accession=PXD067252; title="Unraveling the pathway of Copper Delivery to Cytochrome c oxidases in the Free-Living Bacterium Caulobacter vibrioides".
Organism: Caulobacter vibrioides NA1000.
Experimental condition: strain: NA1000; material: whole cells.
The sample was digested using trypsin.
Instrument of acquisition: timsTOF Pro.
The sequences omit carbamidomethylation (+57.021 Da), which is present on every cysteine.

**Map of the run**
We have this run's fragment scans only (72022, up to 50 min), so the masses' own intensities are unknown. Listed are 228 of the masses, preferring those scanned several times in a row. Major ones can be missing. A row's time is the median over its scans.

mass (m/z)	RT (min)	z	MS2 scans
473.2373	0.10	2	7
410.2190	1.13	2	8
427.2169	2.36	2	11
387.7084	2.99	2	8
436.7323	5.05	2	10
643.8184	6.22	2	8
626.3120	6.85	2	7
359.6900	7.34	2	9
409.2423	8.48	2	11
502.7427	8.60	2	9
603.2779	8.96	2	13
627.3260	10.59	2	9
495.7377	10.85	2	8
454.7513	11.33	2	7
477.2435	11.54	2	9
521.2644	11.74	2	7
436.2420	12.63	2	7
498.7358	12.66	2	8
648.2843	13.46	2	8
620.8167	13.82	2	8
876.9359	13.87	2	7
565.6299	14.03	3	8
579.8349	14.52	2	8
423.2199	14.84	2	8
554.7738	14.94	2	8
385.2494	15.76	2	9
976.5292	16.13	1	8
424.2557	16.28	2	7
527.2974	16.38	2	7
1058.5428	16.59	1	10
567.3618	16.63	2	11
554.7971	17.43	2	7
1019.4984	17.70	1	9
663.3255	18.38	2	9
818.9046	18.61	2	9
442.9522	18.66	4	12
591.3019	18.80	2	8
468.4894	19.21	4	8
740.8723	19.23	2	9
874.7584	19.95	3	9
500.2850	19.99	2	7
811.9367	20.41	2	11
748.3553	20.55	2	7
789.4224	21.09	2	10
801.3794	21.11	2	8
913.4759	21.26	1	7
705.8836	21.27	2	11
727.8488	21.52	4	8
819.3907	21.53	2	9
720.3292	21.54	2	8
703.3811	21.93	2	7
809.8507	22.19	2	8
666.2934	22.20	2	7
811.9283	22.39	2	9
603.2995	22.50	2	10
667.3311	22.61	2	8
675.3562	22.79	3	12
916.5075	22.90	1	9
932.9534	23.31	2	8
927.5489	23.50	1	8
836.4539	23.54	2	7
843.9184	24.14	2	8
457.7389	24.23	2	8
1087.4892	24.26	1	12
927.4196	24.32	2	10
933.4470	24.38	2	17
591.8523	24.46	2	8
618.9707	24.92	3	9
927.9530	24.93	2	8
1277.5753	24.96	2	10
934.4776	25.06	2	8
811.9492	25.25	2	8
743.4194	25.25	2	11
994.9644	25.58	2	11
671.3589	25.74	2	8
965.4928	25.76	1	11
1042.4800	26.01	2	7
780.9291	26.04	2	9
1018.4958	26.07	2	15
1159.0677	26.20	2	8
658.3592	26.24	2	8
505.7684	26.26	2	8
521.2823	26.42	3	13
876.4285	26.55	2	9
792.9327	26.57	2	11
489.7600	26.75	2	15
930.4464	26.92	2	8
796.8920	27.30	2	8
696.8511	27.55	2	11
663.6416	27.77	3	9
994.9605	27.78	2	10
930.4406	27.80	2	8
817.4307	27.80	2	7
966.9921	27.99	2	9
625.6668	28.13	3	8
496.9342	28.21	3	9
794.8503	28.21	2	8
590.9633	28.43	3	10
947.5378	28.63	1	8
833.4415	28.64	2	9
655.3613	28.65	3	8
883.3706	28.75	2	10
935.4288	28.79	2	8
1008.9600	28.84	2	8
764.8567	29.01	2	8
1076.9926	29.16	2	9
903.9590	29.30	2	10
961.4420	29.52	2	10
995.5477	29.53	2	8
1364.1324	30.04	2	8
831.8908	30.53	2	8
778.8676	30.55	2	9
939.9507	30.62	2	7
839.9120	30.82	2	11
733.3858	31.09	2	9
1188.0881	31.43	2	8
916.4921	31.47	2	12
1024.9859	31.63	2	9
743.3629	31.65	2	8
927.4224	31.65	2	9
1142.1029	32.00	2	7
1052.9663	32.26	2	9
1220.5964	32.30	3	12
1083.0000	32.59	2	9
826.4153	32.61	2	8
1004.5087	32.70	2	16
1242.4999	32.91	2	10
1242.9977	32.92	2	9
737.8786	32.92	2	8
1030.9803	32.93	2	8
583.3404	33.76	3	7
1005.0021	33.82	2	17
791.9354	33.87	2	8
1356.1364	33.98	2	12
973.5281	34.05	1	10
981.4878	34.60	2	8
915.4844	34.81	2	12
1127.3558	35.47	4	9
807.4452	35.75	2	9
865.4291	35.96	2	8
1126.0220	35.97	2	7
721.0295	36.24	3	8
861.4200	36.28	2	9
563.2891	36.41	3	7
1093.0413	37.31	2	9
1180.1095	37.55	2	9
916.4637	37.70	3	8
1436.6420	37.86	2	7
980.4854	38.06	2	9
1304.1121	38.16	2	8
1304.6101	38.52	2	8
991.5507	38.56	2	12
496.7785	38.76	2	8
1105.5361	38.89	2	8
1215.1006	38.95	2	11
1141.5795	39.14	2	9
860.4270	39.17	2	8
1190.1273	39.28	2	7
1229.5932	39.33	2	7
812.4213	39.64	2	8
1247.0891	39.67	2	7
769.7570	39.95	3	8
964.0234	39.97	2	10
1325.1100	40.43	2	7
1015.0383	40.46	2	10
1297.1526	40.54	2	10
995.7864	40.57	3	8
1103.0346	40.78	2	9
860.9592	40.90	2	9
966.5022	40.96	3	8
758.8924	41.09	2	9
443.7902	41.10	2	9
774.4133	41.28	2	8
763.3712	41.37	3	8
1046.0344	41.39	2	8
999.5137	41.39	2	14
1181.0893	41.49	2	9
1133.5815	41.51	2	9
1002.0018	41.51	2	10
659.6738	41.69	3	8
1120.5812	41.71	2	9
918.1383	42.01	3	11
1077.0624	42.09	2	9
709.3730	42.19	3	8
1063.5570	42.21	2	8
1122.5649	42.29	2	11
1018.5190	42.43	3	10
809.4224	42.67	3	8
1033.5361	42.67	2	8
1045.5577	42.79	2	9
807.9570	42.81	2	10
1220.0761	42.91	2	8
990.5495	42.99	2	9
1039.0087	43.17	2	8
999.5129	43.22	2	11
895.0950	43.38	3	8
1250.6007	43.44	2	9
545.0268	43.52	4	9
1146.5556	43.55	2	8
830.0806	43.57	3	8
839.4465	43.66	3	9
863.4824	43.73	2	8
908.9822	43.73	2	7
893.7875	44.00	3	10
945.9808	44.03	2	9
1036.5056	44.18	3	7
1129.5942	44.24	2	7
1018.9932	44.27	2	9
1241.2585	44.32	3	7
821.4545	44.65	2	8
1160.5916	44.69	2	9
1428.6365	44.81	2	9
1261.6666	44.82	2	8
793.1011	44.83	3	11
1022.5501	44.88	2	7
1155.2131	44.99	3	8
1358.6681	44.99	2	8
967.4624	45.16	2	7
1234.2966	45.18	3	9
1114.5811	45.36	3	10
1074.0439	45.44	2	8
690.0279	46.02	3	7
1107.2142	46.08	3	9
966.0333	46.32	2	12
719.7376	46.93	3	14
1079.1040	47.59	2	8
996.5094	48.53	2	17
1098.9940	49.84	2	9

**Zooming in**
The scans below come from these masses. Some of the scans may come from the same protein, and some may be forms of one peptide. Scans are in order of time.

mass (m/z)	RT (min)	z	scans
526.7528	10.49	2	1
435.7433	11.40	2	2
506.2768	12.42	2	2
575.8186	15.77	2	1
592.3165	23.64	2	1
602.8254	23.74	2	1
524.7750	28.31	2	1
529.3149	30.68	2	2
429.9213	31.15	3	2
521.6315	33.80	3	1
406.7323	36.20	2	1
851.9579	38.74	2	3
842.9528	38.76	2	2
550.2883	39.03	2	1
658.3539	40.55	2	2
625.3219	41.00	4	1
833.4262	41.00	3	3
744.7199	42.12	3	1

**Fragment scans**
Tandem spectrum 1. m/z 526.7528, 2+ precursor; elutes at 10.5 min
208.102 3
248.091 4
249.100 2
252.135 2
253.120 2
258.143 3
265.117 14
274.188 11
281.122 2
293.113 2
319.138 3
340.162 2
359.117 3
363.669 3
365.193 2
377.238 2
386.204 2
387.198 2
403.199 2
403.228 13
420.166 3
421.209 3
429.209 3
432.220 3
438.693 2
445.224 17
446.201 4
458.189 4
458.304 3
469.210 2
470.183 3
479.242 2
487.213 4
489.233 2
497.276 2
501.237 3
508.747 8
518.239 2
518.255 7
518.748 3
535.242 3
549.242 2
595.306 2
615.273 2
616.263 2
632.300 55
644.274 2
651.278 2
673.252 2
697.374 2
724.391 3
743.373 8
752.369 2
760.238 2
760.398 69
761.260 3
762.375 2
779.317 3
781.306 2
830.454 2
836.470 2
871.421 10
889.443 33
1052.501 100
Proposed sequence: YGSIPLCDK
Probability correct: 70%
Alternatives: none
From: Alpha/beta hydrolase family protein (CCNA_00710, A0A0H3C4F4), if the peptide is right
Fragment ions:
* 258.143 = int GSI
* 403.199 = b(4)-H2O
* 421.209 = b(4)
* 445.224 = y(8)++
* 518.239 = p-NH3++
* 518.255 = b(5)
* 615.273 = y(5)-NH3
* 632.300 = y(5)
* 871.421 = y(8)-H2O
* 889.443 = y(8)
* 1052.501 = p

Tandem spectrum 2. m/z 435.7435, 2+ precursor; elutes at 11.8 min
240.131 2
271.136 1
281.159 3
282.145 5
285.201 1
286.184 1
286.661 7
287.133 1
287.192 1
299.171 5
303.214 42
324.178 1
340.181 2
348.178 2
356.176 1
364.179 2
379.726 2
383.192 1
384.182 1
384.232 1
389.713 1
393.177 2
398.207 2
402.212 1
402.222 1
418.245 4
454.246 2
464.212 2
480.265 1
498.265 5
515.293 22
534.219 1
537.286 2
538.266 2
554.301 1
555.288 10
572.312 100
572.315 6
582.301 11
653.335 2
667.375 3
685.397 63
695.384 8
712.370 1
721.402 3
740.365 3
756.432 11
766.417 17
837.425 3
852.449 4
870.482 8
Proposed sequence: NALGPDKR
Probability correct: 99%
Alternatives: none
From: Phenylpropionate dioxygenase ferredoxin reductase subunit (CCNA_03640, A0A0H3CFH7)
Fragment ions:
* 281.159 = b(3)-H2O
* 282.145 = b(3)-NH3
* 285.201 = y(2)-H2O
* 286.184 = y(2)-NH3
* 286.661 = y(5)++
* 299.171 = b(3)
* 303.214 = y(2)
* 383.192 = int LGPD
* 418.245 = y(3)
* 498.265 = y(4)-NH3
* 515.293 = y(4)
* 554.301 = y(5)-H2O
* 555.288 = y(5)-NH3
* 572.315 = y(5)
* 685.397 = y(6)
* 756.432 = y(7)
* 870.482 = p

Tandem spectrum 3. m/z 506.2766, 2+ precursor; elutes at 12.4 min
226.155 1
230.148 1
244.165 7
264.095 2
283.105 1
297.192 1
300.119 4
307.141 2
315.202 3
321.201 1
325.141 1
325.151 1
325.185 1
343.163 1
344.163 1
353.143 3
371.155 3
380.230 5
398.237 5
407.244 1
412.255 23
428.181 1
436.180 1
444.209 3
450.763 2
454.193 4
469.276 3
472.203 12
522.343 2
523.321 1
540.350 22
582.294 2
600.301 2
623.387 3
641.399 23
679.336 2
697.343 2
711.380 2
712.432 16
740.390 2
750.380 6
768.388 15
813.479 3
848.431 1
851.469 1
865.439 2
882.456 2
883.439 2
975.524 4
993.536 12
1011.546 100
Proposed sequence: none found

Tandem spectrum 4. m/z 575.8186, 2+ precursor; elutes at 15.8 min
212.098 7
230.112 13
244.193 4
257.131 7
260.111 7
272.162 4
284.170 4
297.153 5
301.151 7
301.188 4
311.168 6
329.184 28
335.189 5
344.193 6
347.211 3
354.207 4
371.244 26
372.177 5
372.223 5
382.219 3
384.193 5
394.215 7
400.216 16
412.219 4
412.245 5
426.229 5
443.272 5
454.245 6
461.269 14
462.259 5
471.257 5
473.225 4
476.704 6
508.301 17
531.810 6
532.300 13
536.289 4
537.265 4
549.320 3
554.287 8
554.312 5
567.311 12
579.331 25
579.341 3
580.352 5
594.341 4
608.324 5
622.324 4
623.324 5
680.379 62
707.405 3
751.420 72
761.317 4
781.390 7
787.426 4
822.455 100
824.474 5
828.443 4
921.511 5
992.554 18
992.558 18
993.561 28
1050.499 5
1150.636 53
Proposed sequence: SAAVAATAHPVR
Probability correct: 99%
Alternatives: none
From: Protein-glutamate methylesterase/protein-glutamine glutaminase (cheBII, A0A0H3C477)
Fragment ions:
* 230.112 = b(3)
* 301.188 = a(4)
* 311.168 = b(4)-H2O
* 329.184 = b(4)
* 354.207 = y(3)-NH3
* 371.244 = y(3)
* 372.223 = a(5)
* 400.216 = b(5)
* 461.269 = y(9)++
* 471.257 = b(6)
* 508.301 = y(4)
* 532.300 = y(11)++
* 554.287 = b(7)-H2O
* 567.311 = p-NH3++
* 579.331 = y(5)
* 680.379 = y(6)
* 751.420 = y(7)
* 822.455 = y(8)
* 921.511 = y(9)
* 992.558 = y(10)

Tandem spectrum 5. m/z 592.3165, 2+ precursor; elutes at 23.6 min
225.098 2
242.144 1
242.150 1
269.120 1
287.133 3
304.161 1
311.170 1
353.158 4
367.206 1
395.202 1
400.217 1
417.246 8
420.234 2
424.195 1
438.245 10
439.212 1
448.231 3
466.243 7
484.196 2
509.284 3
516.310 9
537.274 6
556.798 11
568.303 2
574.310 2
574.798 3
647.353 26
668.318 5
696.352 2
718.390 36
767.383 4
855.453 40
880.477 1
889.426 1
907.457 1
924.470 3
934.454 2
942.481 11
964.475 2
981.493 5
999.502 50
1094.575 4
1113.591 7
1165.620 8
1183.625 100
Proposed sequence: ALGSHAMVIER
Probability correct: 99%
Alternatives: none
From: Phenylpropionate dioxygenase ferredoxin reductase subunit (CCNA_03640, A0A0H3CFH7)
Fragment ions:
* 225.098 = int SH
* 242.150 = b(3)
* 287.133 = y(2)-NH3
* 304.161 = y(2)
* 311.170 = b(4)-H2O
* 353.158 = int GSHA
* 395.202 = int LGSH
* 400.217 = y(3)-NH3
* 417.246 = y(3)
* 438.245 = a(5)
* 439.212 = int HAMV
* 448.231 = b(5)-H2O
* 466.243 = b(5)
* 509.284 = a(6)
* 516.310 = y(4)
* 537.274 = b(6)
* 556.798 = y(10)++
* 647.353 = y(5)
* 668.318 = b(7)
* 718.390 = y(6)
* 767.383 = b(8)
* 855.453 = y(7)
* 880.477 = b(9)
* 924.470 = y(8)-H2O
* 942.481 = y(8)
* 981.493 = y(9)-H2O
* 999.502 = y(9)
* 1094.575 = y(10)-H2O
* 1183.625 = p

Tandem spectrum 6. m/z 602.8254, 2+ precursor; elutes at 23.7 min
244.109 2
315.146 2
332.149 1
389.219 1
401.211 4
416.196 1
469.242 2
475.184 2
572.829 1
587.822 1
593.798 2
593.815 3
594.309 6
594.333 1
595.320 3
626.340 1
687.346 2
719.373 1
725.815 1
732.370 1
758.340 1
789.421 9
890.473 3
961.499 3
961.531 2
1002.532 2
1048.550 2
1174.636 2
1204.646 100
Proposed sequence: RSLEGSGVMIR
Probability correct: 90%
Alternatives: none
From: Outer membrane protein (CCNA_00201, A0A0H3C5D4)
Fragment ions:
* 469.242 = b(4)-NH3
* 593.815 = p-H2O++
* 594.309 = p-NH3++
* 687.346 = b(7)
* 719.373 = y(7)
* 961.499 = y(9)
* 1048.550 = y(10)
* 1204.646 = p

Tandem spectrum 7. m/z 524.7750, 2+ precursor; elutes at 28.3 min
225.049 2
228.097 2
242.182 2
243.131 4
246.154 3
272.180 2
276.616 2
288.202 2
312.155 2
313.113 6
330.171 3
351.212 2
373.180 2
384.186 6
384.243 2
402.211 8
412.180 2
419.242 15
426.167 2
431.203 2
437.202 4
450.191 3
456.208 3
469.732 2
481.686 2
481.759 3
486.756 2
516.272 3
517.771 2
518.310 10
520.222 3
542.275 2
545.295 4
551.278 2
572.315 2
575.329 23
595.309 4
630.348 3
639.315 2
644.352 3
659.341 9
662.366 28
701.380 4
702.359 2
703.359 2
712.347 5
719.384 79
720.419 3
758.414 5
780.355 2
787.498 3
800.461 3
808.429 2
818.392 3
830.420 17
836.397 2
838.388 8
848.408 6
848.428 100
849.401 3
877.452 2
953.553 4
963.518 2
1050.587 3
Proposed sequence: SLEGSGVMIR
Probability correct: 99%
Alternatives: none
From: Outer membrane protein (CCNA_00201, A0A0H3C5D4)
Fragment ions:
* 243.131 = int LE
* 288.202 = y(2)
* 312.155 = b(3)-H2O
* 402.211 = y(3)-NH3
* 419.242 = y(3)
* 456.208 = b(5)-H2O
* 518.310 = y(4)
* 575.329 = y(5)
* 644.352 = y(6)-H2O
* 662.366 = y(6)
* 701.380 = y(7)-H2O
* 702.359 = y(7)-NH3
* 719.384 = y(7)
* 830.420 = y(8)-H2O
* 848.428 = y(8)

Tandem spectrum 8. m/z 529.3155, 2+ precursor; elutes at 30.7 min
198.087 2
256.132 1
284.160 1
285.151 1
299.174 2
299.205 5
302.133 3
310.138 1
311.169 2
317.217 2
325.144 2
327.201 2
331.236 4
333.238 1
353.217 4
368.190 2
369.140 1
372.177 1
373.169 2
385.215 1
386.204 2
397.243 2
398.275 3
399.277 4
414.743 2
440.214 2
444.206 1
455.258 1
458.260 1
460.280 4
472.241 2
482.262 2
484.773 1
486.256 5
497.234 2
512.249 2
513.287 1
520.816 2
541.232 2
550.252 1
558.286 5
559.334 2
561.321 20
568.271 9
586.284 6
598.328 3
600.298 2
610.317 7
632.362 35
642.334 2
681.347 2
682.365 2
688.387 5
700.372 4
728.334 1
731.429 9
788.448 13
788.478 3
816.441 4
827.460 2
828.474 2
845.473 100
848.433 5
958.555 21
Proposed sequence: VLGGVATEALK
Probability correct: 99%
Alternatives: none
From: histidine kinase (CCNA_01814, A0A0H3C7H1)
Fragment ions:
* 299.205 = a(4)
* 302.133 = int ATE
* 327.201 = b(4)
* 331.236 = y(3)
* 373.169 = int ATEA
* 460.280 = y(4)
* 561.321 = y(5)
* 632.362 = y(6)
* 731.429 = y(7)
* 788.448 = y(8)
* 827.460 = y(9)-H2O
* 845.473 = y(9)
* 958.555 = y(10)

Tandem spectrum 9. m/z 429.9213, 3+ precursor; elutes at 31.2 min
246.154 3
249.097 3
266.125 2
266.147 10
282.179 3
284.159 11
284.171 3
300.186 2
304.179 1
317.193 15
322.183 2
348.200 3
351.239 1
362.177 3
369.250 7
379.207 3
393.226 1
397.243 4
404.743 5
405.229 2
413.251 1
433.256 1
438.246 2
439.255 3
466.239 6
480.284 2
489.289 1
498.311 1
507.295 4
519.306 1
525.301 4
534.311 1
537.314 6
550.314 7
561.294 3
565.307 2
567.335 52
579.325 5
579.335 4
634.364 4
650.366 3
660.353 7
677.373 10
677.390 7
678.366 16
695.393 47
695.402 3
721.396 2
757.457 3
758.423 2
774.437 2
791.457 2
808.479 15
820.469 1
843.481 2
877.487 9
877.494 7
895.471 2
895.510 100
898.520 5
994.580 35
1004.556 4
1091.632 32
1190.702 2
Proposed sequence: PVPVSLQHLAAR
Probability correct: 99%
Alternatives: none
From: Division plane positioning ATPase MipZ (mipZ, A0A0H3CA70)
Fragment ions:
* 246.154 = y(2)
* 266.125 = int QH
* 266.147 = int PVS-H2O
* 284.159 = int PVS
* 284.171 = y(5)++
* 317.193 = y(3)
* 348.200 = y(6)++
* 379.207 = int LQH
* 393.226 = int HLAA
* 397.243 = int PVSL
* 404.743 = y(7)++
* 413.251 = y(4)-NH3
* 439.255 = y(8)-H2O++
* 466.239 = int SLQH
* 480.284 = b(5)
* 525.301 = int PVSLQ
* 537.314 = y(10)-H2O++
* 550.314 = y(5)-NH3
* 567.335 = y(5)
* 678.366 = y(6)-NH3
* 695.393 = y(6)
* 791.457 = y(7)-NH3
* 808.479 = y(7)
* 877.494 = y(8)-H2O
* 895.510 = y(8)
* 994.580 = y(9)
* 1091.632 = y(10)
* 1190.702 = y(11)

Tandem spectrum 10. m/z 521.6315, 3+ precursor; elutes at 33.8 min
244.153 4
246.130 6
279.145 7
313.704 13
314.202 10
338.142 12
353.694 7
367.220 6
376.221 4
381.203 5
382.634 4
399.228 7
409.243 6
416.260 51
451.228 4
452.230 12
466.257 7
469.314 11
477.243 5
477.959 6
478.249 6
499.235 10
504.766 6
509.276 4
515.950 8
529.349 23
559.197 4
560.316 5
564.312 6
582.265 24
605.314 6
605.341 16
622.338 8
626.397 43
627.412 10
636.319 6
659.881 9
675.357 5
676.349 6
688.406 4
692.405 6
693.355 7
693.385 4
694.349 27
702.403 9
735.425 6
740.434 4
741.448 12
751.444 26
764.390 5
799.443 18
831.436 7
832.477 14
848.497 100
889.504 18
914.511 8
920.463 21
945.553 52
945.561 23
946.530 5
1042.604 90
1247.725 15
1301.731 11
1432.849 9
Proposed sequence: MLAHEIKNPLAGIR
Probability correct: 99%
Alternatives: none
From: histidine kinase (CCNA_01814, A0A0H3C7H1)
Fragment ions:
* 313.704 = y(6)++
* 338.142 = int AHE
* 399.228 = y(4)-NH3
* 416.260 = y(4)
* 451.228 = int LAHE
* 515.950 = p-NH3+++
* 529.349 = y(5)
* 582.265 = b(5)
* 626.397 = y(6)
* 659.881 = y(12)++
* 740.434 = y(7)
* 920.463 = b(8)-NH3
* 1247.725 = y(11)
* 1301.731 = y(12)-NH3

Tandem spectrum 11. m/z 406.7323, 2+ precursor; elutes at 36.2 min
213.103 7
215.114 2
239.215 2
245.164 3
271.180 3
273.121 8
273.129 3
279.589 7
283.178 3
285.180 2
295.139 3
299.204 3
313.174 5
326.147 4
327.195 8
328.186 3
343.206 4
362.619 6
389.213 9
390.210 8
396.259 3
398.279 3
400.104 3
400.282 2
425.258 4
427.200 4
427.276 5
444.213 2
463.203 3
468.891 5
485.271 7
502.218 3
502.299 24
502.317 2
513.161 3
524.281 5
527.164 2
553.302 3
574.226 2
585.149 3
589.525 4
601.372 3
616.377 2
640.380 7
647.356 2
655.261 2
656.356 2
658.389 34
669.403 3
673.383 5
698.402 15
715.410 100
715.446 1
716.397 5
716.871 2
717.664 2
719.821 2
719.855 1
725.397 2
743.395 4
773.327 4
Proposed sequence: PGGVLVDR
Probability correct: 99%
Alternatives: none
From: Outer membrane protein (CCNA_00201, A0A0H3C5D4)
Fragment ions:
* 273.121 = y(2)-NH3
* 328.186 = int LVD
* 389.213 = y(3)
* 485.271 = y(4)-NH3
* 502.299 = y(4)
* 601.372 = y(5)
* 640.380 = y(6)-H2O
* 658.389 = y(6)
* 715.410 = y(7)

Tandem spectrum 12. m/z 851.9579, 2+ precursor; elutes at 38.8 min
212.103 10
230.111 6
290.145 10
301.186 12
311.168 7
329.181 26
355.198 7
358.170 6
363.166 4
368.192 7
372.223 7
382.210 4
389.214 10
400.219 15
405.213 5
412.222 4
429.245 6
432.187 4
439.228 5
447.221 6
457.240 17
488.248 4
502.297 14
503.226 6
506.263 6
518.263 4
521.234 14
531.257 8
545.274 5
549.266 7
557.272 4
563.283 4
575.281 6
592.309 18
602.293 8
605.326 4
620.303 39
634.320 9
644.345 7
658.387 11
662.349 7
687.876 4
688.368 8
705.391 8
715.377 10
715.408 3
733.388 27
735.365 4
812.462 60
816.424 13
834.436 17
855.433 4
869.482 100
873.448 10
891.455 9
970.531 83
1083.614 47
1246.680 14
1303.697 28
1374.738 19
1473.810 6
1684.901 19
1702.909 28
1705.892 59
Against scan 11, the neutral mass is about 890.45 Da heavier. Recurring here: scan 11's y(3), y(4), y(6) and y(7).
Proposed sequence: ASAVAGYLTGPGGVLVDR
Probability correct: 99%
Alternatives: none
From: Outer membrane protein (CCNA_00201, A0A0H3C5D4)
Fragment ions:
* 212.103 = b(3)-H2O
* 230.111 = b(3)
* 290.145 = y(2)
* 301.186 = a(4)
* 311.168 = b(4)-H2O
* 329.181 = b(4)
* 372.223 = a(5)
* 382.210 = b(5)-H2O
* 389.214 = y(3)
* 400.219 = b(5)
* 405.213 = int AGYL
* 429.245 = a(6)
* 439.228 = b(6)-H2O
* 457.240 = b(6)
* 502.297 = y(4)
* 592.309 = a(7)
* 602.293 = b(7)-H2O
* 620.303 = b(7)
* 658.387 = y(6)
* 687.876 = y(14)++
* 705.391 = a(8)
* 715.377 = b(8)-H2O
* 715.408 = y(7)
* 733.388 = b(8)
* 812.462 = y(8)
* 816.424 = b(9)-H2O
* 834.436 = b(9)
* 869.482 = y(9)
* 873.448 = b(10)-H2O
* 891.455 = b(10)
* 970.531 = y(10)
* 1083.614 = y(11)
* 1246.680 = y(12)
* 1303.697 = y(13)
* 1374.738 = y(14)
* 1473.810 = y(15)
* 1702.909 = p

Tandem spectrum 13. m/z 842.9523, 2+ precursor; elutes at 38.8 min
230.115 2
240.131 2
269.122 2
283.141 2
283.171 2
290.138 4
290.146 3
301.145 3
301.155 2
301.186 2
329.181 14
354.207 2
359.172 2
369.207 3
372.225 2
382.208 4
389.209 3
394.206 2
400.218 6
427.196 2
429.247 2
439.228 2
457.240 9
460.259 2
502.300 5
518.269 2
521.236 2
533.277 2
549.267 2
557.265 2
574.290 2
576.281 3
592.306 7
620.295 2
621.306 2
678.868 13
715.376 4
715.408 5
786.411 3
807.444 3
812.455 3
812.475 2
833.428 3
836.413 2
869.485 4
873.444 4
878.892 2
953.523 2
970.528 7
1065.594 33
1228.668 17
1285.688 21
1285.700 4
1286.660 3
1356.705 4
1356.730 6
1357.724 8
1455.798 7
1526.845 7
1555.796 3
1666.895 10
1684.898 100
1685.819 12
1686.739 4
Proposed sequence: unassigned

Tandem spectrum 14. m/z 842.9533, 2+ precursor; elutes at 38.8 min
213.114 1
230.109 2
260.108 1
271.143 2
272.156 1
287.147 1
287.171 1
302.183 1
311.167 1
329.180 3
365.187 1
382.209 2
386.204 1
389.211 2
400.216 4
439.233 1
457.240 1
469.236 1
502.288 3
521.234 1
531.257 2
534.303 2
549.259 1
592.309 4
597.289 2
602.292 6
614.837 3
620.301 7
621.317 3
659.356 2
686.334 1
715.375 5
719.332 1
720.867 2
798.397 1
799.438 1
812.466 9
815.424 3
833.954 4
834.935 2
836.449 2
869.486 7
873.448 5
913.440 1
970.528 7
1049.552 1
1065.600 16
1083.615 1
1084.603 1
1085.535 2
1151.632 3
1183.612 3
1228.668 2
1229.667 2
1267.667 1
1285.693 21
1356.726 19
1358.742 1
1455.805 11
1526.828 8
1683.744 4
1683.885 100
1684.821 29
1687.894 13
Proposed sequence: no confident match

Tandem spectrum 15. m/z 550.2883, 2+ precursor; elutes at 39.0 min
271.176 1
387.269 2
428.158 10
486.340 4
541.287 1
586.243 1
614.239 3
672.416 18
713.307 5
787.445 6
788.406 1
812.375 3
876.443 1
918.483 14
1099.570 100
Proposed sequence: no reliable match

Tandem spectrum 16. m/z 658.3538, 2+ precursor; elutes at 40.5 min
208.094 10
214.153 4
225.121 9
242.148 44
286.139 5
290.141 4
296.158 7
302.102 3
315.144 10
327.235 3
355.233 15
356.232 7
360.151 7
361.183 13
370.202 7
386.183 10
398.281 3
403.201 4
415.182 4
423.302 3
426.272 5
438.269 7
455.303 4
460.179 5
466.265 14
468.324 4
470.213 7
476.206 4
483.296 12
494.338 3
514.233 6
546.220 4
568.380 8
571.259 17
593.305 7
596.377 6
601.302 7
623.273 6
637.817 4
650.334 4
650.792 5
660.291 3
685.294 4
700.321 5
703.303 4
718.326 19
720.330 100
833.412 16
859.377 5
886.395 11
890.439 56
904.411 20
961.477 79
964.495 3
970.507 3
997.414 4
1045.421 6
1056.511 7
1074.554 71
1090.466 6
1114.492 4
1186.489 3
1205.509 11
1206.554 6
Proposed sequence: LQIAGLPFDADR
Probability correct: 99%
Alternatives: none
From: Phenylpropionate dioxygenase ferredoxin reductase subunit (CCNA_03640, A0A0H3CFH7)
Fragment ions:
* 214.153 = a(2)
* 225.121 = b(2)-NH3
* 242.148 = b(2)
* 290.141 = y(2)
* 327.235 = a(3)
* 355.233 = b(3)
* 361.183 = y(3)
* 426.272 = b(4)
* 466.265 = b(5)-NH3
* 476.206 = y(4)
* 483.296 = b(5)
* 546.220 = int PFDAD
* 568.380 = a(6)
* 593.305 = y(11)-NH3++
* 596.377 = b(6)
* 623.273 = y(5)
* 703.303 = y(6)-NH3
* 720.330 = y(6)
* 833.412 = y(7)
* 890.439 = y(8)
* 961.477 = y(9)
* 1074.554 = y(10)

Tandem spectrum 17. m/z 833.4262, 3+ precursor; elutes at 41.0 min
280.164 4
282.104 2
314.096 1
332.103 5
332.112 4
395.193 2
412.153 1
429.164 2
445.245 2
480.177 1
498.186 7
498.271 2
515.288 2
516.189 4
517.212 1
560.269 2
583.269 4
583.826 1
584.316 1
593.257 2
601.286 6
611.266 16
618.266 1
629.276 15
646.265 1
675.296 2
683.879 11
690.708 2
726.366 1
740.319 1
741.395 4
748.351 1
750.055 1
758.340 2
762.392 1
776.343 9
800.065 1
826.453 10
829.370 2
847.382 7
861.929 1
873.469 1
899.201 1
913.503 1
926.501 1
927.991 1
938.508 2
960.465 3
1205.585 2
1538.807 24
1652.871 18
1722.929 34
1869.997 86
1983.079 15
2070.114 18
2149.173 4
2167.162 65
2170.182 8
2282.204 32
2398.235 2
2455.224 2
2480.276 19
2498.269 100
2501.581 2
Proposed sequence: TDDPSIFAIGDVTHRPLPLYDR
Probability correct: 99%
Alternatives: none
From: Phenylpropionate dioxygenase ferredoxin reductase subunit (CCNA_03640, A0A0H3CFH7)
Fragment ions:
* 314.096 = b(3)-H2O
* 332.112 = b(3)
* 429.164 = b(4)
* 445.245 = int PSIF
* 498.186 = b(5)-H2O
* 515.288 = y(8)++
* 516.189 = b(5)
* 583.826 = y(9)++
* 601.286 = a(6)
* 611.266 = b(6)-H2O
* 629.276 = b(6)
* 683.879 = y(11)++
* 741.395 = y(12)++
* 748.351 = a(7)
* 758.340 = b(7)-H2O
* 776.343 = b(7)
* 826.453 = y(14)++
* 829.370 = b(8)-H2O
* 847.382 = b(8)
* 861.929 = b(16)++
* 873.469 = y(7)
* 926.501 = y(16)-H2O++
* 960.465 = b(9)
* 1538.807 = y(13)
* 1722.929 = y(15)
* 1869.997 = y(16)
* 1983.079 = y(17)
* 2070.114 = y(18)
* 2149.173 = y(19)-H2O
* 2167.162 = y(19)
* 2282.204 = y(20)
* 2498.269 = p

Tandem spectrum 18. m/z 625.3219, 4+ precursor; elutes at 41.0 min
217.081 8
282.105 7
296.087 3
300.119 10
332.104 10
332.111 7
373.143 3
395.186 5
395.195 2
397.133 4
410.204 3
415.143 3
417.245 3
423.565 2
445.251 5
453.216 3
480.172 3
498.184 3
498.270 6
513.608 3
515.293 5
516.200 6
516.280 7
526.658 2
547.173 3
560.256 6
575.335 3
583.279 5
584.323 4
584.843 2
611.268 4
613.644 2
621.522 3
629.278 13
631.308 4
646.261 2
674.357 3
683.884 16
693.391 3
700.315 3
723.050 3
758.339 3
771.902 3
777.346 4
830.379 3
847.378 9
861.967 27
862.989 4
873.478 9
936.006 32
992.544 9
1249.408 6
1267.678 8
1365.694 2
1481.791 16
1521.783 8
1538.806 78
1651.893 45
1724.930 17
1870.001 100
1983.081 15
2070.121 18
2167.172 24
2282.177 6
Same neutral mass as scan 17, at another charge and at about the same time. Shared peaks include that scan's y(8)++, y(11)++, y(13), y(16), y(17), y(18), y(19) and y(20).
Proposed sequence: TDDPSIFAIGDVTHRPLPLYDR
Probability correct: 99%
Alternatives: none
From: Phenylpropionate dioxygenase ferredoxin reductase subunit (CCNA_03640, A0A0H3CFH7)
Fragment ions:
* 217.081 = b(2)
* 300.119 = int DPS
* 332.111 = b(3)
* 415.143 = int DDPS
* 453.216 = y(3)
* 498.184 = b(5)-H2O
* 513.608 = y(13)+++
* 515.293 = y(8)++
* 516.200 = b(5)
* 516.280 = int PSIFA
* 611.268 = b(6)-H2O
* 629.278 = b(6)
* 683.884 = y(11)++
* 723.050 = y(19)+++
* 758.339 = b(7)-H2O
* 847.378 = b(8)
* 861.967 = y(15)++
* 873.478 = y(7)
* 1267.678 = y(10)
* 1481.791 = y(12)
* 1521.783 = y(13)-NH3
* 1538.806 = y(13)
* 1651.893 = y(14)
* 1870.001 = y(16)
* 1983.081 = y(17)
* 2070.121 = y(18)
* 2167.172 = y(19)
* 2282.177 = y(20)

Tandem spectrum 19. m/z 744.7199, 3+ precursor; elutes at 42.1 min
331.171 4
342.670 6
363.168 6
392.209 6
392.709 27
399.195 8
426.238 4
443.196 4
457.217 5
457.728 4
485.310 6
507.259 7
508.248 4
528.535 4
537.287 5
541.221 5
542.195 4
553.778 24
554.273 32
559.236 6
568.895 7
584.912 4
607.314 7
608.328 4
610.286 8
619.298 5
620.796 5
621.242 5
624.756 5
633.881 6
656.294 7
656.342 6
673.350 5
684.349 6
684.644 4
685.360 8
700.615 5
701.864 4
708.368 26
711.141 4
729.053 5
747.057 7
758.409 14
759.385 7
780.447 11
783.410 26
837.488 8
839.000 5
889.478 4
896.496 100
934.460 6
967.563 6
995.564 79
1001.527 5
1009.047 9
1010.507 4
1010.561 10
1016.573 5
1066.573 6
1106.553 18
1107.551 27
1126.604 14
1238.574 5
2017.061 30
Proposed sequence: RNGDQIVLVMPSDVTFAVDR
Probability correct: 90%
Alternatives: none
From: Outer membrane protein (CCNA_00201, A0A0H3C5D4)
Fragment ions:
* 392.209 = b(7)++
* 443.196 = b(4)
* 553.778 = y(10)++
* 607.314 = y(5)
* 610.286 = y(11)-H2O++
* 619.298 = y(11)++
* 684.349 = b(6)
* 708.368 = y(6)
* 783.410 = b(7)
* 896.496 = b(8)
* 967.563 = a(9)
* 995.564 = b(9)
* 1106.553 = y(10)
* 1126.604 = b(10)

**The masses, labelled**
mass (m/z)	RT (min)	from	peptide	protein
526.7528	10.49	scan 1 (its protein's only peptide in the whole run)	YGSIPLCDK (uncertain)	Alpha/beta hydrolase family protein (A0A0H3C4F4), if the peptide is right (rests on one peptide)
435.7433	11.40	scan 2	NALGPDKR	Phenylpropionate dioxygenase ferredoxin reductase subunit (A0A0H3CFH7)
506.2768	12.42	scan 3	unassigned	-
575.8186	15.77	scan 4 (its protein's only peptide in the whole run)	SAAVAATAHPVR	cheBII (rests on one peptide)
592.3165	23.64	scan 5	ALGSHAMVIER	Phenylpropionate dioxygenase ferredoxin reductase subunit (A0A0H3CFH7)
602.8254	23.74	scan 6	RSLEGSGVMIR	Outer membrane protein (A0A0H3C5D4)
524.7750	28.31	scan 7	SLEGSGVMIR	Outer membrane protein (A0A0H3C5D4)
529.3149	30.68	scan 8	VLGGVATEALK	histidine kinase (A0A0H3C7H1)
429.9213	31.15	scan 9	PVPVSLQHLAAR	mipZ
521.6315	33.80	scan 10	MLAHEIKNPLAGIR	histidine kinase (A0A0H3C7H1)
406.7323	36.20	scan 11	PGGVLVDR	Outer membrane protein (A0A0H3C5D4)
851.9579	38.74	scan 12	ASAVAGYLTGPGGVLVDR	Outer membrane protein (A0A0H3C5D4)
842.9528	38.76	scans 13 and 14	unassigned	-
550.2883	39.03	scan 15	unassigned	-
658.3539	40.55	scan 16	LQIAGLPFDADR	Phenylpropionate dioxygenase ferredoxin reductase subunit (A0A0H3CFH7)
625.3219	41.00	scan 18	TDDPSIFAIGDVTHRPLPLYDR	Phenylpropionate dioxygenase ferredoxin reductase subunit (A0A0H3CFH7)
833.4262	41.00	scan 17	TDDPSIFAIGDVTHRPLPLYDR	Phenylpropionate dioxygenase ferredoxin reductase subunit (A0A0H3CFH7)
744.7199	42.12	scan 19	RNGDQIVLVMPSDVTFAVDR	Outer membrane protein (A0A0H3C5D4)

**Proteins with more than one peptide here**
- Scans 2, 5, 16, 17 and 18: 4 peptides of Phenylpropionate dioxygenase ferredoxin reductase subunit (CCNA_03640, A0A0H3CFH7). These scans cover residues 145-152, 171-181, 273-294 and 337-348 of its 412 residues.
- Scans 6, 7, 11, 12 and 19: 5 peptides of Outer membrane protein (CCNA_00201, A0A0H3C5D4). These scans cover residues 95-125 and 174-191 of its 226 residues.
- Scans 8 and 10: 2 peptides of histidine kinase (CCNA_01814, A0A0H3C7H1). These scans cover residues 7-17 and 143-156 of its 373 residues.